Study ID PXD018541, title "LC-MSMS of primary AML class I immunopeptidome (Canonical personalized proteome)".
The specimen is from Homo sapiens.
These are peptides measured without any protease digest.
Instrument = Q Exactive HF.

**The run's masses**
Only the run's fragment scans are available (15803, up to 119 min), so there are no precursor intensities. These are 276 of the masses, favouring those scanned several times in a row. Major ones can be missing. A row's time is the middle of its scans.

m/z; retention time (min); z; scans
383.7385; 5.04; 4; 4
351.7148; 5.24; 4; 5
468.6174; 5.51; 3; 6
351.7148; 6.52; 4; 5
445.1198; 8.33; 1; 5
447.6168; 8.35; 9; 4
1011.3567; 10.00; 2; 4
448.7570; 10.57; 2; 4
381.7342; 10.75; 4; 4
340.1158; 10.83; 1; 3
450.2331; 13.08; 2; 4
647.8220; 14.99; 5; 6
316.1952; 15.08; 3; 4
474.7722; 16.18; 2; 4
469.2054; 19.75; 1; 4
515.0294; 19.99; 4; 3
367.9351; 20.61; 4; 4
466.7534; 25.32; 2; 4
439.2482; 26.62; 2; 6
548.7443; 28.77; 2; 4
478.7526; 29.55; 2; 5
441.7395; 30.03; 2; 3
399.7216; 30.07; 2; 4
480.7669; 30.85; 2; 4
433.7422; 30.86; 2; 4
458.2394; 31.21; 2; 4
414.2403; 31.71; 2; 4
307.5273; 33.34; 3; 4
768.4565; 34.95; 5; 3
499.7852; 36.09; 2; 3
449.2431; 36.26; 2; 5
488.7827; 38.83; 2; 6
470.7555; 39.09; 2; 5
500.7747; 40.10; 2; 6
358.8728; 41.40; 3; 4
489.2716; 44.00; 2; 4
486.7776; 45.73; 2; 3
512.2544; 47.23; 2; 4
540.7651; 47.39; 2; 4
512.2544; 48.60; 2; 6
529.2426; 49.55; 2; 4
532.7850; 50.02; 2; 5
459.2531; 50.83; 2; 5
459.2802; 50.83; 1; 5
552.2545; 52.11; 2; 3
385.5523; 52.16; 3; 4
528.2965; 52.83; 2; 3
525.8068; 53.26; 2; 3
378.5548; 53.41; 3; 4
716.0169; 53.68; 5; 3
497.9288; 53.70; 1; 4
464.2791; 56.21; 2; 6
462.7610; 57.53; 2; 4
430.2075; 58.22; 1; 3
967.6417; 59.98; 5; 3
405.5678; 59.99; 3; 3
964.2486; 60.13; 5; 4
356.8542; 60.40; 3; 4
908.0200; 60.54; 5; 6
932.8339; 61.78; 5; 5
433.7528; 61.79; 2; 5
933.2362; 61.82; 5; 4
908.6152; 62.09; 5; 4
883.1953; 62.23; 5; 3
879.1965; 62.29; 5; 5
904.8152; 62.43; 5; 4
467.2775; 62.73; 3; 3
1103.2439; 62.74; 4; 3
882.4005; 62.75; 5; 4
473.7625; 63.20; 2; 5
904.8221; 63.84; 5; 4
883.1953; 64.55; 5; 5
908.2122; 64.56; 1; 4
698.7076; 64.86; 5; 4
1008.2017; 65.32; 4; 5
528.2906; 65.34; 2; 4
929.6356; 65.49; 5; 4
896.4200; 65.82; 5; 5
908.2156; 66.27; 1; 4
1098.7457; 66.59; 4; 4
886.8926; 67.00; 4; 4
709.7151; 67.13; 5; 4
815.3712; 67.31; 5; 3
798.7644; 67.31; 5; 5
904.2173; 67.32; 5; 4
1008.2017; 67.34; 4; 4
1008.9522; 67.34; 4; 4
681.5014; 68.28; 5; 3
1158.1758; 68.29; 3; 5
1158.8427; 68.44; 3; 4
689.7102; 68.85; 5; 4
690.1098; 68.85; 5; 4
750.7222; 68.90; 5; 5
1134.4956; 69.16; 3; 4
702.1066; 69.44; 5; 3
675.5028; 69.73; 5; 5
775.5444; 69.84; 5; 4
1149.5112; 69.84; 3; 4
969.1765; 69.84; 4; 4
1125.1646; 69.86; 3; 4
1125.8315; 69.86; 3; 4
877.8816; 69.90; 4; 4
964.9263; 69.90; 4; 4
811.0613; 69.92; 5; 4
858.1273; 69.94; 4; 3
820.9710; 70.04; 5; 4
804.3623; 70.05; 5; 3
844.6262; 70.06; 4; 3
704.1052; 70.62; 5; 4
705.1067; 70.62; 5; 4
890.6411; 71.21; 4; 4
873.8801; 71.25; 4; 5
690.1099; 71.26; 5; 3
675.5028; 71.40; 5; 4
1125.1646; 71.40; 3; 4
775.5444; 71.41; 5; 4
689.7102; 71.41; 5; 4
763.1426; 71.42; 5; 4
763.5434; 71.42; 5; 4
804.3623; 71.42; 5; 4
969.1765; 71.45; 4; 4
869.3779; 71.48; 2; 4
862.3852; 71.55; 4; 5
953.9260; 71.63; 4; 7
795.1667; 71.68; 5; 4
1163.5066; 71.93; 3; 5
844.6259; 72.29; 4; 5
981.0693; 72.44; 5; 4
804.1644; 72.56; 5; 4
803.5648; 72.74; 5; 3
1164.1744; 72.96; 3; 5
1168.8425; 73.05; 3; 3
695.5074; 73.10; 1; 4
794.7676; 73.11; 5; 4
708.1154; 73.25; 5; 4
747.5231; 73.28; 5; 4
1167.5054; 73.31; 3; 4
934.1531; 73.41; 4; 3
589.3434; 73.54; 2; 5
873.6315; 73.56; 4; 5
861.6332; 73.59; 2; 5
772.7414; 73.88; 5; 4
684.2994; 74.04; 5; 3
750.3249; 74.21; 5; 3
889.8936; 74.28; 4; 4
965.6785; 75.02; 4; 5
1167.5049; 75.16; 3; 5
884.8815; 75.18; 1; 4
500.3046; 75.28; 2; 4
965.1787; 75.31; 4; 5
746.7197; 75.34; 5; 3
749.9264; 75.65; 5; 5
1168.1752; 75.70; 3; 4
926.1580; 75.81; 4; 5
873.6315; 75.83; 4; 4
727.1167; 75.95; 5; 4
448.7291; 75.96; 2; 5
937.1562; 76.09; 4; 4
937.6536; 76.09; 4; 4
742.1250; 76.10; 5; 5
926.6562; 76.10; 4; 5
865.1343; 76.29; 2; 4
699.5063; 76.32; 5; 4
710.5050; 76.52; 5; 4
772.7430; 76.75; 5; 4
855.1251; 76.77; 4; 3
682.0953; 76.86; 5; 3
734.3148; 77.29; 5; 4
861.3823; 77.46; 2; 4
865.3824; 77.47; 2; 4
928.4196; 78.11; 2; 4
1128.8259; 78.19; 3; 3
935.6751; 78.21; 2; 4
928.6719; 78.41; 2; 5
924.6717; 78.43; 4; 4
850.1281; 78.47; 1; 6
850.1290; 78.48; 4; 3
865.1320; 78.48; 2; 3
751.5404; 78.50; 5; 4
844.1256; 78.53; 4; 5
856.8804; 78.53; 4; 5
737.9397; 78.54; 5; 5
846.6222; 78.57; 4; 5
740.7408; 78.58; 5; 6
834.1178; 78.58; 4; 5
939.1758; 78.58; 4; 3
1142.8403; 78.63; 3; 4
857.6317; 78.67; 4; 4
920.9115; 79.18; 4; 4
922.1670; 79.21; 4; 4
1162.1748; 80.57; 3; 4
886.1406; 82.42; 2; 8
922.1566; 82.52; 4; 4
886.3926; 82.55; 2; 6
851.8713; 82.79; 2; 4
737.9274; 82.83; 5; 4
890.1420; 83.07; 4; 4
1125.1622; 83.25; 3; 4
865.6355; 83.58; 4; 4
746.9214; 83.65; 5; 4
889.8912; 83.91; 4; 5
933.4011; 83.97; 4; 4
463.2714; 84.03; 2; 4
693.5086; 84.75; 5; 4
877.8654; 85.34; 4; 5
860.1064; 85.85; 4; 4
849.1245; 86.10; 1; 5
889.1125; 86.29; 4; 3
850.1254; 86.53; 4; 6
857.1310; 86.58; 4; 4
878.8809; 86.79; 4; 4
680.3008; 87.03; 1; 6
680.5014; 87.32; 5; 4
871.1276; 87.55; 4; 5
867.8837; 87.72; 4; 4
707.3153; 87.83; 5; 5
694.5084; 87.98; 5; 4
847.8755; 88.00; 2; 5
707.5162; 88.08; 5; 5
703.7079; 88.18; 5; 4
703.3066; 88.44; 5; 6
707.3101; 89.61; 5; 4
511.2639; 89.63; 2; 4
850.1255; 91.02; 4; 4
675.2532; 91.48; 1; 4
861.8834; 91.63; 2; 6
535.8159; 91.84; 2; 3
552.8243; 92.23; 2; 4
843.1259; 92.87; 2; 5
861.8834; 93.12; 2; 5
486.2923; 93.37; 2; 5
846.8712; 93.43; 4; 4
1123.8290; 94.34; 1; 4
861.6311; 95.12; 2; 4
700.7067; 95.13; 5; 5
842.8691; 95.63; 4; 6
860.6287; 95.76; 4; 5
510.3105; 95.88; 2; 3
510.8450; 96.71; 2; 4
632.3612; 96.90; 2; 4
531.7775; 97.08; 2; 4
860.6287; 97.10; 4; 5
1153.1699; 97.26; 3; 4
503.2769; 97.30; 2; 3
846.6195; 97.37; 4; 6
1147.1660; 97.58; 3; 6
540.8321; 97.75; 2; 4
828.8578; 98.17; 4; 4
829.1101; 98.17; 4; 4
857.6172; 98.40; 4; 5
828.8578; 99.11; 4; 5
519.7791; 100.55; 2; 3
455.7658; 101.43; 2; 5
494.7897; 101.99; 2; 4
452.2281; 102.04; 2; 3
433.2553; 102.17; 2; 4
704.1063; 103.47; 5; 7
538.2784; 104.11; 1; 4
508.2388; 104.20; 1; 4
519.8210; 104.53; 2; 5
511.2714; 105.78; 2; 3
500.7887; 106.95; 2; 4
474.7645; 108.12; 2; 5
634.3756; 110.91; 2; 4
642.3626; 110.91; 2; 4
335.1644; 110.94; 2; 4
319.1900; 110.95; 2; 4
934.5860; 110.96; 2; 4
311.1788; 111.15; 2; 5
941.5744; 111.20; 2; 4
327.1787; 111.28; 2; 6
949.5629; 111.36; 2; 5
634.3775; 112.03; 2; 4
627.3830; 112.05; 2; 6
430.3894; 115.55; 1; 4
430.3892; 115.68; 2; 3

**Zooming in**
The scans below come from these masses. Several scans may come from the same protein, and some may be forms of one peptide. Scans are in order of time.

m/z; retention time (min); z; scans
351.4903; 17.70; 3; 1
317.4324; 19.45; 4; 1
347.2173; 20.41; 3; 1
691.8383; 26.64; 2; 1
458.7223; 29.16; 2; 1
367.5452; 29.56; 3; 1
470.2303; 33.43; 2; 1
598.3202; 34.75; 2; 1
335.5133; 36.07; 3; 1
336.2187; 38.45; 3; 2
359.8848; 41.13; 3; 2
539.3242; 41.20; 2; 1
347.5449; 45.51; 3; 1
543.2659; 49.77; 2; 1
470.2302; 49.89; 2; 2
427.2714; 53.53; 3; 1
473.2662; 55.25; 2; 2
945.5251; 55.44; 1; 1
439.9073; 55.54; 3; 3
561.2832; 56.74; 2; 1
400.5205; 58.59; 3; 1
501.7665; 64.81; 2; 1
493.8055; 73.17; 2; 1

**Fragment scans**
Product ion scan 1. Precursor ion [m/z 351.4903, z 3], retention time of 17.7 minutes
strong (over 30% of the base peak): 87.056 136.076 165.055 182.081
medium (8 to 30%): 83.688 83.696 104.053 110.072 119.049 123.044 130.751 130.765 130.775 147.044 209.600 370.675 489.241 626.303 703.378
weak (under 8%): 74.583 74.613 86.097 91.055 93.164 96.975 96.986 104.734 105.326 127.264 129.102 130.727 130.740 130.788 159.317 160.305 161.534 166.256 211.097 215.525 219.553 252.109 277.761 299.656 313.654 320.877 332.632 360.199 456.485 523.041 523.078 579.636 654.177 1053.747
Matches: {"SRSGTHNMY": 0.98}
Source protein: Large ribosomal subunit protein eL20 (RPL18A, Q02543)
Identified fragments: 136.076 [imm Y], 182.081 [y1], 87.056 [imm N], 104.053 [imm M], 626.303 [b6], 110.072 [imm H], 489.241 [b5], 370.675 [b7(2+)], 313.654 [b6(2+)]

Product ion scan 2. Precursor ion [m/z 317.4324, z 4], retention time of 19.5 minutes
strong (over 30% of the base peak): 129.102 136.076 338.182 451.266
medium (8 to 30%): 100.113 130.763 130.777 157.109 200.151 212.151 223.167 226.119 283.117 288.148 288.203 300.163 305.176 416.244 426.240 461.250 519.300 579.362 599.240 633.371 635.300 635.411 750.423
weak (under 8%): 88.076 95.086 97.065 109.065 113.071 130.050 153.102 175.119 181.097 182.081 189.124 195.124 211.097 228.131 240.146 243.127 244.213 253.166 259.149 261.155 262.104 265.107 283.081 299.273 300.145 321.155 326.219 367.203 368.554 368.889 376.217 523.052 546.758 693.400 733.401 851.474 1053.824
Matches: {"RMKTGNKIRY": 0.99}
Source protein: Large ribosomal subunit protein eL39 (RPL39, P62891) (or a close relative)
Identified fragments: 338.182 [y2], 451.266 [y3], 136.076 [imm Y], 288.148 [b2], 416.244 [b3], 750.423 [y6], 579.362 [y4], 426.240 [y7(2+)], 321.155 [y2-NH3], 182.081 [y1], 851.474 [y7], 693.400 [y5], 367.203 [y6-NH3(2+)], 733.401 [y6-NH3], 259.149 [b4(2+)]

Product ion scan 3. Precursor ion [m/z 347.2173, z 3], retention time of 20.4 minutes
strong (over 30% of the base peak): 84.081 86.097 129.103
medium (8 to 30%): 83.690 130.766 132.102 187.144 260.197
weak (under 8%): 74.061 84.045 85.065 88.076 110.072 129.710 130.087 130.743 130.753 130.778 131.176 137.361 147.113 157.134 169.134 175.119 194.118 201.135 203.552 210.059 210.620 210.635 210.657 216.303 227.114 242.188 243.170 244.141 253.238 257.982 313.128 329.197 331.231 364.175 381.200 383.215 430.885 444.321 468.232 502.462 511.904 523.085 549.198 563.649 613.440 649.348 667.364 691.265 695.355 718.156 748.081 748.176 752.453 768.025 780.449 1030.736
Matches: {"SRHSKALKL": 0.99}
Source protein: Rho guanine nucleotide exchange factor 2 (ARHGEF2, Q92974)
Identified fragments: 86.097 [imm L/I], 84.081 [imm K-NH3], 132.102 [y1], 187.144 [y3(2+)], 260.197 [y2], 381.200 [b3], 752.453 [a7], 244.141 [b2], 667.364 [b6], 780.449 [b7], 444.321 [y4], 227.114 [b2-NH3], 110.072 [imm H], 649.348 [b6-H2O], 242.188 [y2-H2O], 468.232 [b4], 243.170 [y2-NH3], 364.175 [b3-NH3]

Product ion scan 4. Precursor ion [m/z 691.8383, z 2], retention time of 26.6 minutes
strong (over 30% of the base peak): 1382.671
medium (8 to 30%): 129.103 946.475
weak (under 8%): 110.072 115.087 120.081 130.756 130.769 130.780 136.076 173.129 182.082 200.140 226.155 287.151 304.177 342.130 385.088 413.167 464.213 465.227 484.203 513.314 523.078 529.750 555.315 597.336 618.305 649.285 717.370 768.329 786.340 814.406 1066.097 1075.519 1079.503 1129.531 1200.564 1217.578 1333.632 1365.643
Matches: {"FRHRHPDEAAF": 0.99}
Source protein: Fibrinogen alpha chain (FGA, P02671)
Identified fragments: 1382.671 [precursor], 946.475 [b7], 1079.503 [y9], 110.072 [imm H], 1129.531 [b9-NH3], 1200.564 [b10-NH3], 717.370 [b5-NH3], 287.151 [b2-NH3], 618.305 [y10(2+)], 120.081 [imm F], 649.285 [y6], 1075.519 [b8], 786.340 [y7], 304.177 [b2], 597.336 [b4], 413.167 [int(PDEA)], 529.750 [b8-NH3(2+)], 768.329 [y7-H2O], 484.203 [int(PDEAA)], 465.227 [b7-NH3(2+)], 342.130 [int(PDE)]

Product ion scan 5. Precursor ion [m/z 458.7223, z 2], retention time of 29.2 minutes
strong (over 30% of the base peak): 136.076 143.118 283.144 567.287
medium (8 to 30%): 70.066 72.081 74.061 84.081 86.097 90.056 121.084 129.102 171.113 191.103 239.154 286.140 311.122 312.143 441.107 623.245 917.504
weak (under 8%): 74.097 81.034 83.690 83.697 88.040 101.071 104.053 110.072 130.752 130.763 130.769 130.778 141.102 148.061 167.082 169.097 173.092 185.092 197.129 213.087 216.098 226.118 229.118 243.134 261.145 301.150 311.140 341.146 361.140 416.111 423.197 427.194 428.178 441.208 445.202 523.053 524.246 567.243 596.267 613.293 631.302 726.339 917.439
Matches: {"GLDPAGSQTA": 0.90}
Source protein: Apolipoprotein B receptor (APOBR, Q0VD83)
Identified fragments: 143.118 [a2], 171.113 [b2], 86.097 [imm L/I], 70.066 [imm P], 74.061 [imm T], 90.056 [y1], 191.103 [y2], 286.140 [b3], 173.092 [y2-H2O], 613.293 [y7-H2O], 101.071 [imm Q], 445.202 [y5-H2O], 631.302 [y7], 441.208 [int(PAGSQ)], 226.118 [int(PAG)], 216.098 [int(AGS)], 726.339 [b8], 301.150 [y3-H2O], 88.040 [imm D], 341.146 [int(DPAG)]

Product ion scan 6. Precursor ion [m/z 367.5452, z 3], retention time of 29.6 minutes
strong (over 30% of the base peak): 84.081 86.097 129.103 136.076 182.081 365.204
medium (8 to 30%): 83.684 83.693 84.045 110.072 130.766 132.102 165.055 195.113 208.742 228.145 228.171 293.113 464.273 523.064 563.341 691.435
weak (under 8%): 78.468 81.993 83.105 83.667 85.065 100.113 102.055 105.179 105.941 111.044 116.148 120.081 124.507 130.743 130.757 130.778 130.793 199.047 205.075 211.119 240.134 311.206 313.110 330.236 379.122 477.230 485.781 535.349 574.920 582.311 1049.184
Matches: {"ARHVVKVEY": 0.99}
Source protein: Serine/threonine-protein kinase VRK2 (VRK2, Q86Y07)
Identified fragments: 84.081 [imm K-NH3], 136.076 [imm Y], 365.204 [b3], 182.081 [y1], 563.341 [b5], 84.045 [imm E-H2O], 228.145 [b2], 691.435 [b6], 110.072 [imm H], 464.273 [b4], 293.113 [y2-H2O], 102.055 [imm E], 211.119 [b2-NH3], 535.349 [a5]

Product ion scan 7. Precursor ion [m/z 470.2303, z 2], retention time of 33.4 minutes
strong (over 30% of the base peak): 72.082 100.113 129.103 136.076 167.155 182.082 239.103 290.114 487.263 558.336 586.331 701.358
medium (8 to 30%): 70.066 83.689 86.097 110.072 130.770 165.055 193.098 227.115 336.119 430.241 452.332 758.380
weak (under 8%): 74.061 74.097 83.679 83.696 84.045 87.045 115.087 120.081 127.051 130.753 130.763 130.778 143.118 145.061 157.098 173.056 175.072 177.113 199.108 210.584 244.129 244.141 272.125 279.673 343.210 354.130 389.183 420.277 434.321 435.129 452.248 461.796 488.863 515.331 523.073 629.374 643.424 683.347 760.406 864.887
Matches: {"SRVSGVDGY": 0.99}
Source protein: DNA replication licensing factor MCM6 (MCM6, Q14566)
Identified fragments: 182.082 [y1], 136.076 [imm Y], 701.358 [b7], 239.103 [y2], 72.082 [imm V], 586.331 [b6], 558.336 [a6], 487.263 [b5], 129.103 [int(GV-CO)], 758.380 [b8], 336.119 [y3-H2O], 227.115 [b2-NH3], 430.241 [b4], 244.141 [b2], 354.130 [y3], 127.051 [int(SG-H2O)], 173.056 [int(DG)], 145.061 [int(SG)], 244.129 [int(VSG)], 343.210 [b3], 683.347 [b7-H2O], 272.125 [int(GVD)], 157.098 [int(GV)]

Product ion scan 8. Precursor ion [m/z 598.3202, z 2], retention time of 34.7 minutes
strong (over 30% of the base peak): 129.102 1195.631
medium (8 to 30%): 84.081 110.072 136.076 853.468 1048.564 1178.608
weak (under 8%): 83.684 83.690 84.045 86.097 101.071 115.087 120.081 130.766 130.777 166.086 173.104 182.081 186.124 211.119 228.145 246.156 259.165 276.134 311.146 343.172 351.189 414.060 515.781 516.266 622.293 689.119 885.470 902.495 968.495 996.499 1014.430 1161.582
Matches: {"ARDKRFQQF": 0.90}
Source protein: Rho guanine nucleotide exchange factor 2 (ARHGEF2, Q92974)
Identified fragments: 1195.631 [precursor], 84.081 [imm K-NH3], 853.468 [y6], 343.172 [b3], 120.081 [imm F], 968.495 [y7], 84.045 [imm Q-NH3], 211.119 [b2-NH3], 228.145 [b2], 101.071 [imm Q], 902.495 [b7], 885.470 [b7-NH3], 276.134 [y2-H2O], 515.781 [b8(2+)], 166.086 [y1]

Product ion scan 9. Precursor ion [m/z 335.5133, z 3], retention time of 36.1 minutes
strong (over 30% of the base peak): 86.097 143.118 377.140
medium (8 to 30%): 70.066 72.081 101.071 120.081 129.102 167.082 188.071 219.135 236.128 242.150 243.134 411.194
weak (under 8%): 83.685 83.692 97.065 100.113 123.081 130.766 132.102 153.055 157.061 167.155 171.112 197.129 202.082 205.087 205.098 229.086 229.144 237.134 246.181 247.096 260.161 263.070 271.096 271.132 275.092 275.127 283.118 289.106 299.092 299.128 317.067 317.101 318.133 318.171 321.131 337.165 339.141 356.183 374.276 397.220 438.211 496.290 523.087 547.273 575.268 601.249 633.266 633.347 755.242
Matches: {"GLSNHVHQL": 0.99}
Source protein: Histone demethylase UTY (UTY, O14607)
Identified fragments: 86.097 [imm L/I], 143.118 [a2], 72.081 [imm V], 101.071 [imm Q], 242.150 [y2-H2O], 243.134 [y2-NH3], 171.112 [b2], 339.141 [int(SNH)], 438.211 [int(SNHV)], 321.131 [int(SNH-H2O)], 397.220 [y3], 633.347 [y5], 132.102 [y1], 237.134 [int(HV)], 202.082 [int(SN)], 260.161 [y2], 496.290 [y4]

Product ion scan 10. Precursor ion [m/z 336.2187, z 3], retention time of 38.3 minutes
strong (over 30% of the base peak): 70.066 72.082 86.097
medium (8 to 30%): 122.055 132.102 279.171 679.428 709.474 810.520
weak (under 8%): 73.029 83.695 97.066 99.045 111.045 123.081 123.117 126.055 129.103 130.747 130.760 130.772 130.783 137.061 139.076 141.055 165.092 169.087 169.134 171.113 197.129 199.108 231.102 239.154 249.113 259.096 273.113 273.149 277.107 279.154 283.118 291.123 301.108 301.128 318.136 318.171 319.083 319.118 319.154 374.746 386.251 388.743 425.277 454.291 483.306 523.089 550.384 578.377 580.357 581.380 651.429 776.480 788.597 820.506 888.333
Matches: {"VPTKRPPVL": 0.99}
Source protein: Large ribosomal subunit protein eL8 (RPL7A, P62424)
Identified fragments: 72.082 [imm V], 70.066 [imm P], 86.097 [imm L/I], 132.102 [y1], 810.520 [y7], 709.474 [y6], 679.428 [b6], 171.113 [int(PT-CO)], 199.108 [int(PT)], 425.277 [y4], 651.429 [a6], 580.357 [int(PTKRP)], 776.480 [b7], 454.291 [y8(2+)], 169.134 [a2], 197.129 [b2], 483.306 [int(PTKR)], 388.743 [b7(2+)], 386.251 [int(TKR)], 581.380 [y5]

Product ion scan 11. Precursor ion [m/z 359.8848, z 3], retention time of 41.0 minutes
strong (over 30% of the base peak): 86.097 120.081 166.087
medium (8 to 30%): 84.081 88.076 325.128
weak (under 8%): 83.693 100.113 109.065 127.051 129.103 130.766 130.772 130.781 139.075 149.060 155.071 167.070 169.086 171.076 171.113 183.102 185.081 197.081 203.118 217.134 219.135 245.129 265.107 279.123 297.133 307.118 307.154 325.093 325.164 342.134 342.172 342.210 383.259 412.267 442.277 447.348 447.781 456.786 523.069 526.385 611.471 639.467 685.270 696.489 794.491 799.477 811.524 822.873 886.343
Matches: {"KRKIIGDTF": 0.98}
Source protein: GMP synthase [glutamine-hydrolyzing] (GMPS, P49915)
Identified fragments: 120.081 [imm F], 166.087 [y1], 86.097 [imm L/I], 84.081 [imm K-NH3], 696.489 [b6], 639.467 [b5], 456.786 [b8(2+)], 811.524 [b7], 447.781 [b8-H2O(2+)], 526.385 [b4], 171.113 [int(IG)], 794.491 [b7-NH3], 611.471 [a5]

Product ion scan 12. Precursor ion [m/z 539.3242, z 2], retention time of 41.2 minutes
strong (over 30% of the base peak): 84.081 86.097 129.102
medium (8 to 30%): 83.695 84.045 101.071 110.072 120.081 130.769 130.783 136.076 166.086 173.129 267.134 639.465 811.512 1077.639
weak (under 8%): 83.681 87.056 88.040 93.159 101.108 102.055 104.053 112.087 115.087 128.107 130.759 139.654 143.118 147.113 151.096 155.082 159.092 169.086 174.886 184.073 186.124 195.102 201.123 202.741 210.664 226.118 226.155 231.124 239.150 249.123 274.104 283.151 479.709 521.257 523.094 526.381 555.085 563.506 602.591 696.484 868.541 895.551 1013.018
The same neutral mass as scan 11, in a different charge state and at about the same time. The peaks in common include that scan's b4, b5, b6, b7 and y1.
Matches: {"KRKIIGDTF": 0.99}
Source protein: GMP synthase [glutamine-hydrolyzing] (GMPS, P49915)
Identified fragments: 84.081 [imm K-NH3], 86.097 [imm L/I], 120.081 [imm F], 1077.639 [precursor], 639.465 [b5], 166.086 [y1], 267.134 [y2], 811.512 [b7], 88.040 [imm D], 249.123 [y2-H2O], 696.484 [b6], 101.108 [a1], 112.087 [imm R-NH3], 526.381 [b4], 274.104 [int(GDT)]

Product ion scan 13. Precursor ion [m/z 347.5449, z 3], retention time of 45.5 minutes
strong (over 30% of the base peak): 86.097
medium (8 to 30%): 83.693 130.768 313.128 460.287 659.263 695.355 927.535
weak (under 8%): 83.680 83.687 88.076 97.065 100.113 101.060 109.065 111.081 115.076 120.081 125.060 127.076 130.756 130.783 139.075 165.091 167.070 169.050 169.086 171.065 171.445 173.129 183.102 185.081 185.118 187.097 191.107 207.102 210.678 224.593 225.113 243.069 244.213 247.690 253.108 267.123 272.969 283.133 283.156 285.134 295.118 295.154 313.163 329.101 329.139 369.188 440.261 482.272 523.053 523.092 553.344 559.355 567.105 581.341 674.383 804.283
Matches: {"LPRDVLTRA": 0.98}
Source protein: Abasic site processing protein HMCES (HMCES, Q96FZ2)
Identified fragments: 86.097 [imm L/I], 927.535 [y8], 460.287 [y4], 369.188 [int(PRD)], 482.272 [b4], 674.383 [y6], 581.341 [b5], 553.344 [a5], 559.355 [y5]

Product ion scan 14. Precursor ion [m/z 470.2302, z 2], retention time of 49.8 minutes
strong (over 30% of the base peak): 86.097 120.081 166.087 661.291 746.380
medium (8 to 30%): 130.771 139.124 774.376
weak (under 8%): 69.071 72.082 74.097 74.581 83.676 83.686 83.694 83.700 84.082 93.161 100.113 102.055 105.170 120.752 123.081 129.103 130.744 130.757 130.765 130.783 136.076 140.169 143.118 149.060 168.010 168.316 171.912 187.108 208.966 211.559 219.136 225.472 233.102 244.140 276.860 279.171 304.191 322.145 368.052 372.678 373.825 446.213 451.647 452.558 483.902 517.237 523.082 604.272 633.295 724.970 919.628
Matches: {"SRGSESGIF": 0.99}
Source protein: Fibrinogen alpha chain (FGA, P02671)
Identified fragments: 86.097 [imm L/I], 166.087 [y1], 120.081 [imm F], 661.291 [b7], 746.380 [a8], 774.376 [b8], 633.295 [a7], 279.171 [y2], 517.237 [b5], 604.272 [b6], 322.145 [b7-H2O(2+)], 102.055 [imm E], 244.140 [b2]

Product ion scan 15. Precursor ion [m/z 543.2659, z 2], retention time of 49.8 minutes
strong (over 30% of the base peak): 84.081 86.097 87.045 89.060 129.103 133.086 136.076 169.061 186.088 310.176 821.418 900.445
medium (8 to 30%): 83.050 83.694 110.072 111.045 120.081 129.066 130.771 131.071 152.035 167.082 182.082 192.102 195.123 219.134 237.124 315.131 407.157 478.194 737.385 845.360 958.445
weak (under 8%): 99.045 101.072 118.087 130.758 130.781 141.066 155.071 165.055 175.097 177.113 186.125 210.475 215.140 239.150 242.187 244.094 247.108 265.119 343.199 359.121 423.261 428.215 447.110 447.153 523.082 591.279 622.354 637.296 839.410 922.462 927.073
Matches: {"GQYDQALKY": 0.99}
Source protein: Tetratricopeptide repeat protein 24 (TTC24, A2A3L6)
Identified fragments: 84.081 [imm K-NH3], 136.076 [imm Y], 186.088 [b2], 310.176 [y2], 86.097 [imm L/I], 169.061 [b2-NH3], 900.445 [y7], 182.082 [y1], 478.194 [int(YDQA)], 737.385 [y6], 315.131 [int(DQA)], 407.157 [int(QYD)], 101.072 [imm Q], 423.261 [y3], 447.153 [b4-NH3], 622.354 [y5], 428.215 [int(DQAL)]

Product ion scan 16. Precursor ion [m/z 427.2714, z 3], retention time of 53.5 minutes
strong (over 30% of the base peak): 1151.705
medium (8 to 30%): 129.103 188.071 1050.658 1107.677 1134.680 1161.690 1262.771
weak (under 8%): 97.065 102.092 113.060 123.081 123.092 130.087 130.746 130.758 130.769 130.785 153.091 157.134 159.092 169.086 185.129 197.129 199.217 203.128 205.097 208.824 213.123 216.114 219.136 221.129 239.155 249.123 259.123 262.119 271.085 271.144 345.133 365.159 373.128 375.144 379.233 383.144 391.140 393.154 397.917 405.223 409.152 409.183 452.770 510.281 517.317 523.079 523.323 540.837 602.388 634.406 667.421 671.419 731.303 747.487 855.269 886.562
Matches: {"KTFRIKRFLA": 0.90}
Source protein: Large ribosomal subunit protein eL39 (RPL39, P62891)
Identified fragments: 1151.705 [y9], 1050.658 [y8], 1134.680 [y9-NH3], 747.487 [y6], 185.129 [y2-H2O], 634.406 [y5], 221.129 [int(TF-CO)], 405.223 [int(TFR)], 379.233 [b6-NH3(2+)], 517.317 [y8-NH3(2+)], 249.123 [int(TF)], 886.562 [y7-NH3], 213.123 [b2-NH3]

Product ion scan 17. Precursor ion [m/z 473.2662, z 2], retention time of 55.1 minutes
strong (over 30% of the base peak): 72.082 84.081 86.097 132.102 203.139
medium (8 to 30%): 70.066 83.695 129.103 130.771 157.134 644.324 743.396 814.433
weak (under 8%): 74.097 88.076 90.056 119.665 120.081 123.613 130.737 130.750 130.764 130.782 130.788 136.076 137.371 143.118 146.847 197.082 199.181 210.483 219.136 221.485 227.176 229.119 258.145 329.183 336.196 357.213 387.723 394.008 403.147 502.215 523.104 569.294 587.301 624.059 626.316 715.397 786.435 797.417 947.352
Matches: {"KLDETGVAL": 0.99}
Source protein: DNA topoisomerase 2-beta (TOP2B, Q02880)
Identified fragments: 86.097 [imm L/I], 132.102 [y1], 203.139 [y2], 72.082 [imm V], 84.081 [imm K-NH3], 743.396 [b7], 644.324 [b6], 814.433 [b8], 715.397 [a7], 229.119 [int(LD)], 626.316 [b6-H2O], 357.213 [b3], 403.147 [int(DETG)], 569.294 [b5-H2O], 786.435 [a8], 587.301 [b5], 258.145 [int(TGV)], 329.183 [int(TGVA)]

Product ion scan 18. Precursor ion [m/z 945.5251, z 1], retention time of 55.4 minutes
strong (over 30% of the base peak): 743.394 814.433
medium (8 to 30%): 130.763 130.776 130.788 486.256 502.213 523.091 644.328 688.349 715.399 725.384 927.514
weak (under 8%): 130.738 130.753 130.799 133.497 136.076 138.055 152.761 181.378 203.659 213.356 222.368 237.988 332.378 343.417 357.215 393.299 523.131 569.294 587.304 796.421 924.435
The same neutral mass as scan 17, at another charge and at about the same time. Recurring here: scan 17's b3, b5, b6, b7 and b8.
Matches: {"KLDETGVAL": 0.99}
Source protein: DNA topoisomerase 2-beta (TOP2B, Q02880)
Identified fragments: 743.394 [b7], 814.433 [b8], 927.514 [precursor-H2O], 715.399 [a7], 644.328 [b6], 486.256 [b4], 725.384 [b7-H2O], 357.215 [b3], 587.304 [b5], 796.421 [b8-H2O], 569.294 [b5-H2O]

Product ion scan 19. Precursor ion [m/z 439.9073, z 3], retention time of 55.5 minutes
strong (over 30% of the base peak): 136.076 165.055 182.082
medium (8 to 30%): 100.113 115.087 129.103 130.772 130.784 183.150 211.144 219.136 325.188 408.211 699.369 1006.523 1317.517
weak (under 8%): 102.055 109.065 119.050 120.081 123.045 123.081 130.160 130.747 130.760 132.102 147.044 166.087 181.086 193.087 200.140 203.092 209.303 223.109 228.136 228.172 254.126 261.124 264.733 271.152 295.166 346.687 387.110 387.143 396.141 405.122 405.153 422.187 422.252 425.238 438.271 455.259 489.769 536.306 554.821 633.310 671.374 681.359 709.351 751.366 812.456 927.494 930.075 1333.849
Matches: {"NRHKYPLNLY": 0.99}
Source protein: Protein lifeguard 4 (TMBIM4, Q9HC24)
Identified fragments: 136.076 [imm Y], 182.082 [y1], 183.150 [int(PL-CO)], 325.188 [int(PLN)], 699.369 [b5], 1006.523 [b8-NH3], 408.211 [b3], 211.144 [int(PL)], 271.152 [b2], 200.140 [int(LN-CO)], 295.166 [y2], 228.136 [int(LN)], 536.306 [b4], 681.359 [b5-H2O], 254.126 [b2-NH3], 671.374 [a5], 455.259 [b7(2+)], 261.124 [int(YP)], 438.271 [int(PLNL)]

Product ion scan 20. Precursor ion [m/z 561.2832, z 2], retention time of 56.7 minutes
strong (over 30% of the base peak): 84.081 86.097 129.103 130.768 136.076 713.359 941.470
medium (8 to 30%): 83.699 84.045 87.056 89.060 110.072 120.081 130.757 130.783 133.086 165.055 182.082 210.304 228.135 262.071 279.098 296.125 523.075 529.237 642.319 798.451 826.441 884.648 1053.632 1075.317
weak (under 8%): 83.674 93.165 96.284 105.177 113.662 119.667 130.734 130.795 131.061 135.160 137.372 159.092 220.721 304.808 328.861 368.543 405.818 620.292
Matches: {"QREDIALNY": 0.99}
Source protein: Neutrophil cytosol factor 4 (NCF4, Q15080)
Identified fragments: 86.097 [imm L/I], 713.359 [b6], 136.076 [imm Y], 529.237 [b4], 87.056 [imm N], 642.319 [b5], 826.441 [b7], 182.082 [y1], 296.125 [y2], 279.098 [y2-NH3], 84.045 [imm E-H2O], 798.451 [a7], 228.135 [int(LN)]

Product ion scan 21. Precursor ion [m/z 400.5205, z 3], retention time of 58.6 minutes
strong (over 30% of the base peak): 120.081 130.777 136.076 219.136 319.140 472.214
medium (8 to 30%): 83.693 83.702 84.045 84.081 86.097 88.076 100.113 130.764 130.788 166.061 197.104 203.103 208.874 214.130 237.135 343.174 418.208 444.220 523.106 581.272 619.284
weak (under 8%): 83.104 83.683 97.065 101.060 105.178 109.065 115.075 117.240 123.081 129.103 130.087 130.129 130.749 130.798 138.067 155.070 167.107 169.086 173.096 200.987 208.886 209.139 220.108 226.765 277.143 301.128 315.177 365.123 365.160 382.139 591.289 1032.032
Matches: {"GREEFYVHY": 0.99}
Source protein: Histone acetyltransferase KAT8 (KAT8, Q9H7Z6)
Identified fragments: 120.081 [imm F], 136.076 [imm Y], 472.214 [b4], 319.140 [y2], 237.135 [int(VH)], 418.208 [y3], 444.220 [a4], 581.272 [y4], 84.045 [imm E-H2O], 619.284 [b5], 197.104 [b2-NH3], 343.174 [b3], 214.130 [b2], 591.289 [a5], 315.177 [a3], 301.128 [y2-H2O], 209.139 [int(VH-CO)]

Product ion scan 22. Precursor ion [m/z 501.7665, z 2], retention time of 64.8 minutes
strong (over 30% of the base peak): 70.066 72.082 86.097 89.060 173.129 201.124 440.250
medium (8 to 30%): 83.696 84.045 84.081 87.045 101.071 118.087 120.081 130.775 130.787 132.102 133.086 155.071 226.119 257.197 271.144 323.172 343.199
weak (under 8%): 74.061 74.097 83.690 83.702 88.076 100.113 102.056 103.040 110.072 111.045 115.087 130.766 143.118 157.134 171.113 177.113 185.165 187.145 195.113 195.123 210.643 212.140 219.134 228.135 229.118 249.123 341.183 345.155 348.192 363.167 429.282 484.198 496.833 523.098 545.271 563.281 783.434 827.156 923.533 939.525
Matches: {"TVFTNPPQV": 0.98}
Source protein: Runt-related transcription factor 1 (RUNX1, Q01196) (or a close relative)
Identified fragments: 173.129 [a2], 440.250 [y4], 70.066 [imm P], 72.082 [imm V], 201.124 [b2], 120.081 [imm F], 323.172 [int(PPQ)], 118.087 [y1], 343.199 [y3], 101.071 [imm Q], 226.119 [int(PQ)], 84.045 [imm Q-NH3], 195.113 [int(PP)], 229.118 [y2-NH3], 545.271 [b5-H2O], 228.135 [y2-H2O], 563.281 [b5], 74.061 [a1], 363.167 [int(FTN)], 345.155 [int(FTN-H2O)], 249.123 [int(FT)], 348.192 [b3]

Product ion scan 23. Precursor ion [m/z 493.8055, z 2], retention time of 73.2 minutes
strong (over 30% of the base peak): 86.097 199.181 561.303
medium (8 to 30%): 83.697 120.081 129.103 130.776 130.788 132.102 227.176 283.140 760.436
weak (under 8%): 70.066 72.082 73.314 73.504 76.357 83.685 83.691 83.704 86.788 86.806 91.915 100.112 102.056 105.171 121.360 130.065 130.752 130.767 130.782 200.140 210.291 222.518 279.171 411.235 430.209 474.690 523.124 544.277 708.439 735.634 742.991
Matches: {"LLAKPGQFI": 0.95}
Source protein: 6-phosphogluconate dehydrogenase, decarboxylating (PGD, P52209)
Identified fragments: 86.097 [imm L/I], 199.181 [a2], 561.303 [y5], 760.436 [y7], 120.081 [imm F], 227.176 [b2], 132.102 [y1], 283.140 [int(PGQ)], 708.439 [b7], 279.171 [y2], 430.209 [int(PGQF)], 70.066 [imm P], 200.140 [int(AK)], 544.277 [y5-NH3], 411.235 [int(KPGQ)]

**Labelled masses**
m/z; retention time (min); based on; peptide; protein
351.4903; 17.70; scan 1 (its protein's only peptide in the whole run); SRSGTHNMY; RPL18A (rests on one peptide)
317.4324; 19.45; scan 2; RMKTGNKIRY; RPL39 (or a close relative)
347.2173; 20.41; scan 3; SRHSKALKL; ARHGEF2
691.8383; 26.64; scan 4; FRHRHPDEAAF; FGA
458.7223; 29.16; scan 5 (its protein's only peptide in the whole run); GLDPAGSQTA; APOBR (rests on one peptide)
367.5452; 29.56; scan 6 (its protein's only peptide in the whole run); ARHVVKVEY; VRK2 (rests on one peptide)
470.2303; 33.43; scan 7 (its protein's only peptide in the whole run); SRVSGVDGY; MCM6 (rests on one peptide)
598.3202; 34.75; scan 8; ARDKRFQQF; ARHGEF2
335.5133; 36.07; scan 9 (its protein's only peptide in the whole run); GLSNHVHQL; UTY (rests on one peptide)
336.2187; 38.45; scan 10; VPTKRPPVL; RPL7A
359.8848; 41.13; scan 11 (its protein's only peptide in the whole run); KRKIIGDTF; GMPS (rests on one peptide)
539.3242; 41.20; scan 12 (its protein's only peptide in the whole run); KRKIIGDTF; GMPS (rests on one peptide)
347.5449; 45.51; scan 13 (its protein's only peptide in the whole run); LPRDVLTRA; HMCES (rests on one peptide)
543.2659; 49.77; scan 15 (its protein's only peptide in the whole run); GQYDQALKY; TTC24 (rests on one peptide)
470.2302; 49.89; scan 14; SRGSESGIF; FGA
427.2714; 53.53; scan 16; KTFRIKRFLA; RPL39
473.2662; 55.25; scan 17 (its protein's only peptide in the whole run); KLDETGVAL; TOP2B (rests on one peptide)
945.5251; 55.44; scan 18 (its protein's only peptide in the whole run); KLDETGVAL; TOP2B (rests on one peptide)
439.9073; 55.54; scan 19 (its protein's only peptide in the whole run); NRHKYPLNLY; TMBIM4 (rests on one peptide)
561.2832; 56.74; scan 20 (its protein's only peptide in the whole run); QREDIALNY; NCF4 (rests on one peptide)
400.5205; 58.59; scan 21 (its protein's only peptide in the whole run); GREEFYVHY; KAT8 (rests on one peptide)
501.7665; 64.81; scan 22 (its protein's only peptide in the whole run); TVFTNPPQV; RUNX1 (or a close relative) (rests on one peptide)
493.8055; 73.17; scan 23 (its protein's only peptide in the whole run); LLAKPGQFI; PGD (rests on one peptide)

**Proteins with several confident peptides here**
- Scans 2 and 16: 2 peptides of Large ribosomal subunit protein eL39 (RPL39, P62891). These scans cover residues 5-14 and 28-37 of its 51 residues. 1 of the peptides could also come from a close relative.
- Scans 3 and 8: 2 peptides of Rho guanine nucleotide exchange factor 2 (ARHGEF2, Q92974). These scans cover residues 343-351 and 357-365 of its 986 residues.
- Scans 4 and 14: 2 peptides of Fibrinogen alpha chain (FGA, P02671). These scans cover residues 509-519 and 546-554 of its 866 residues.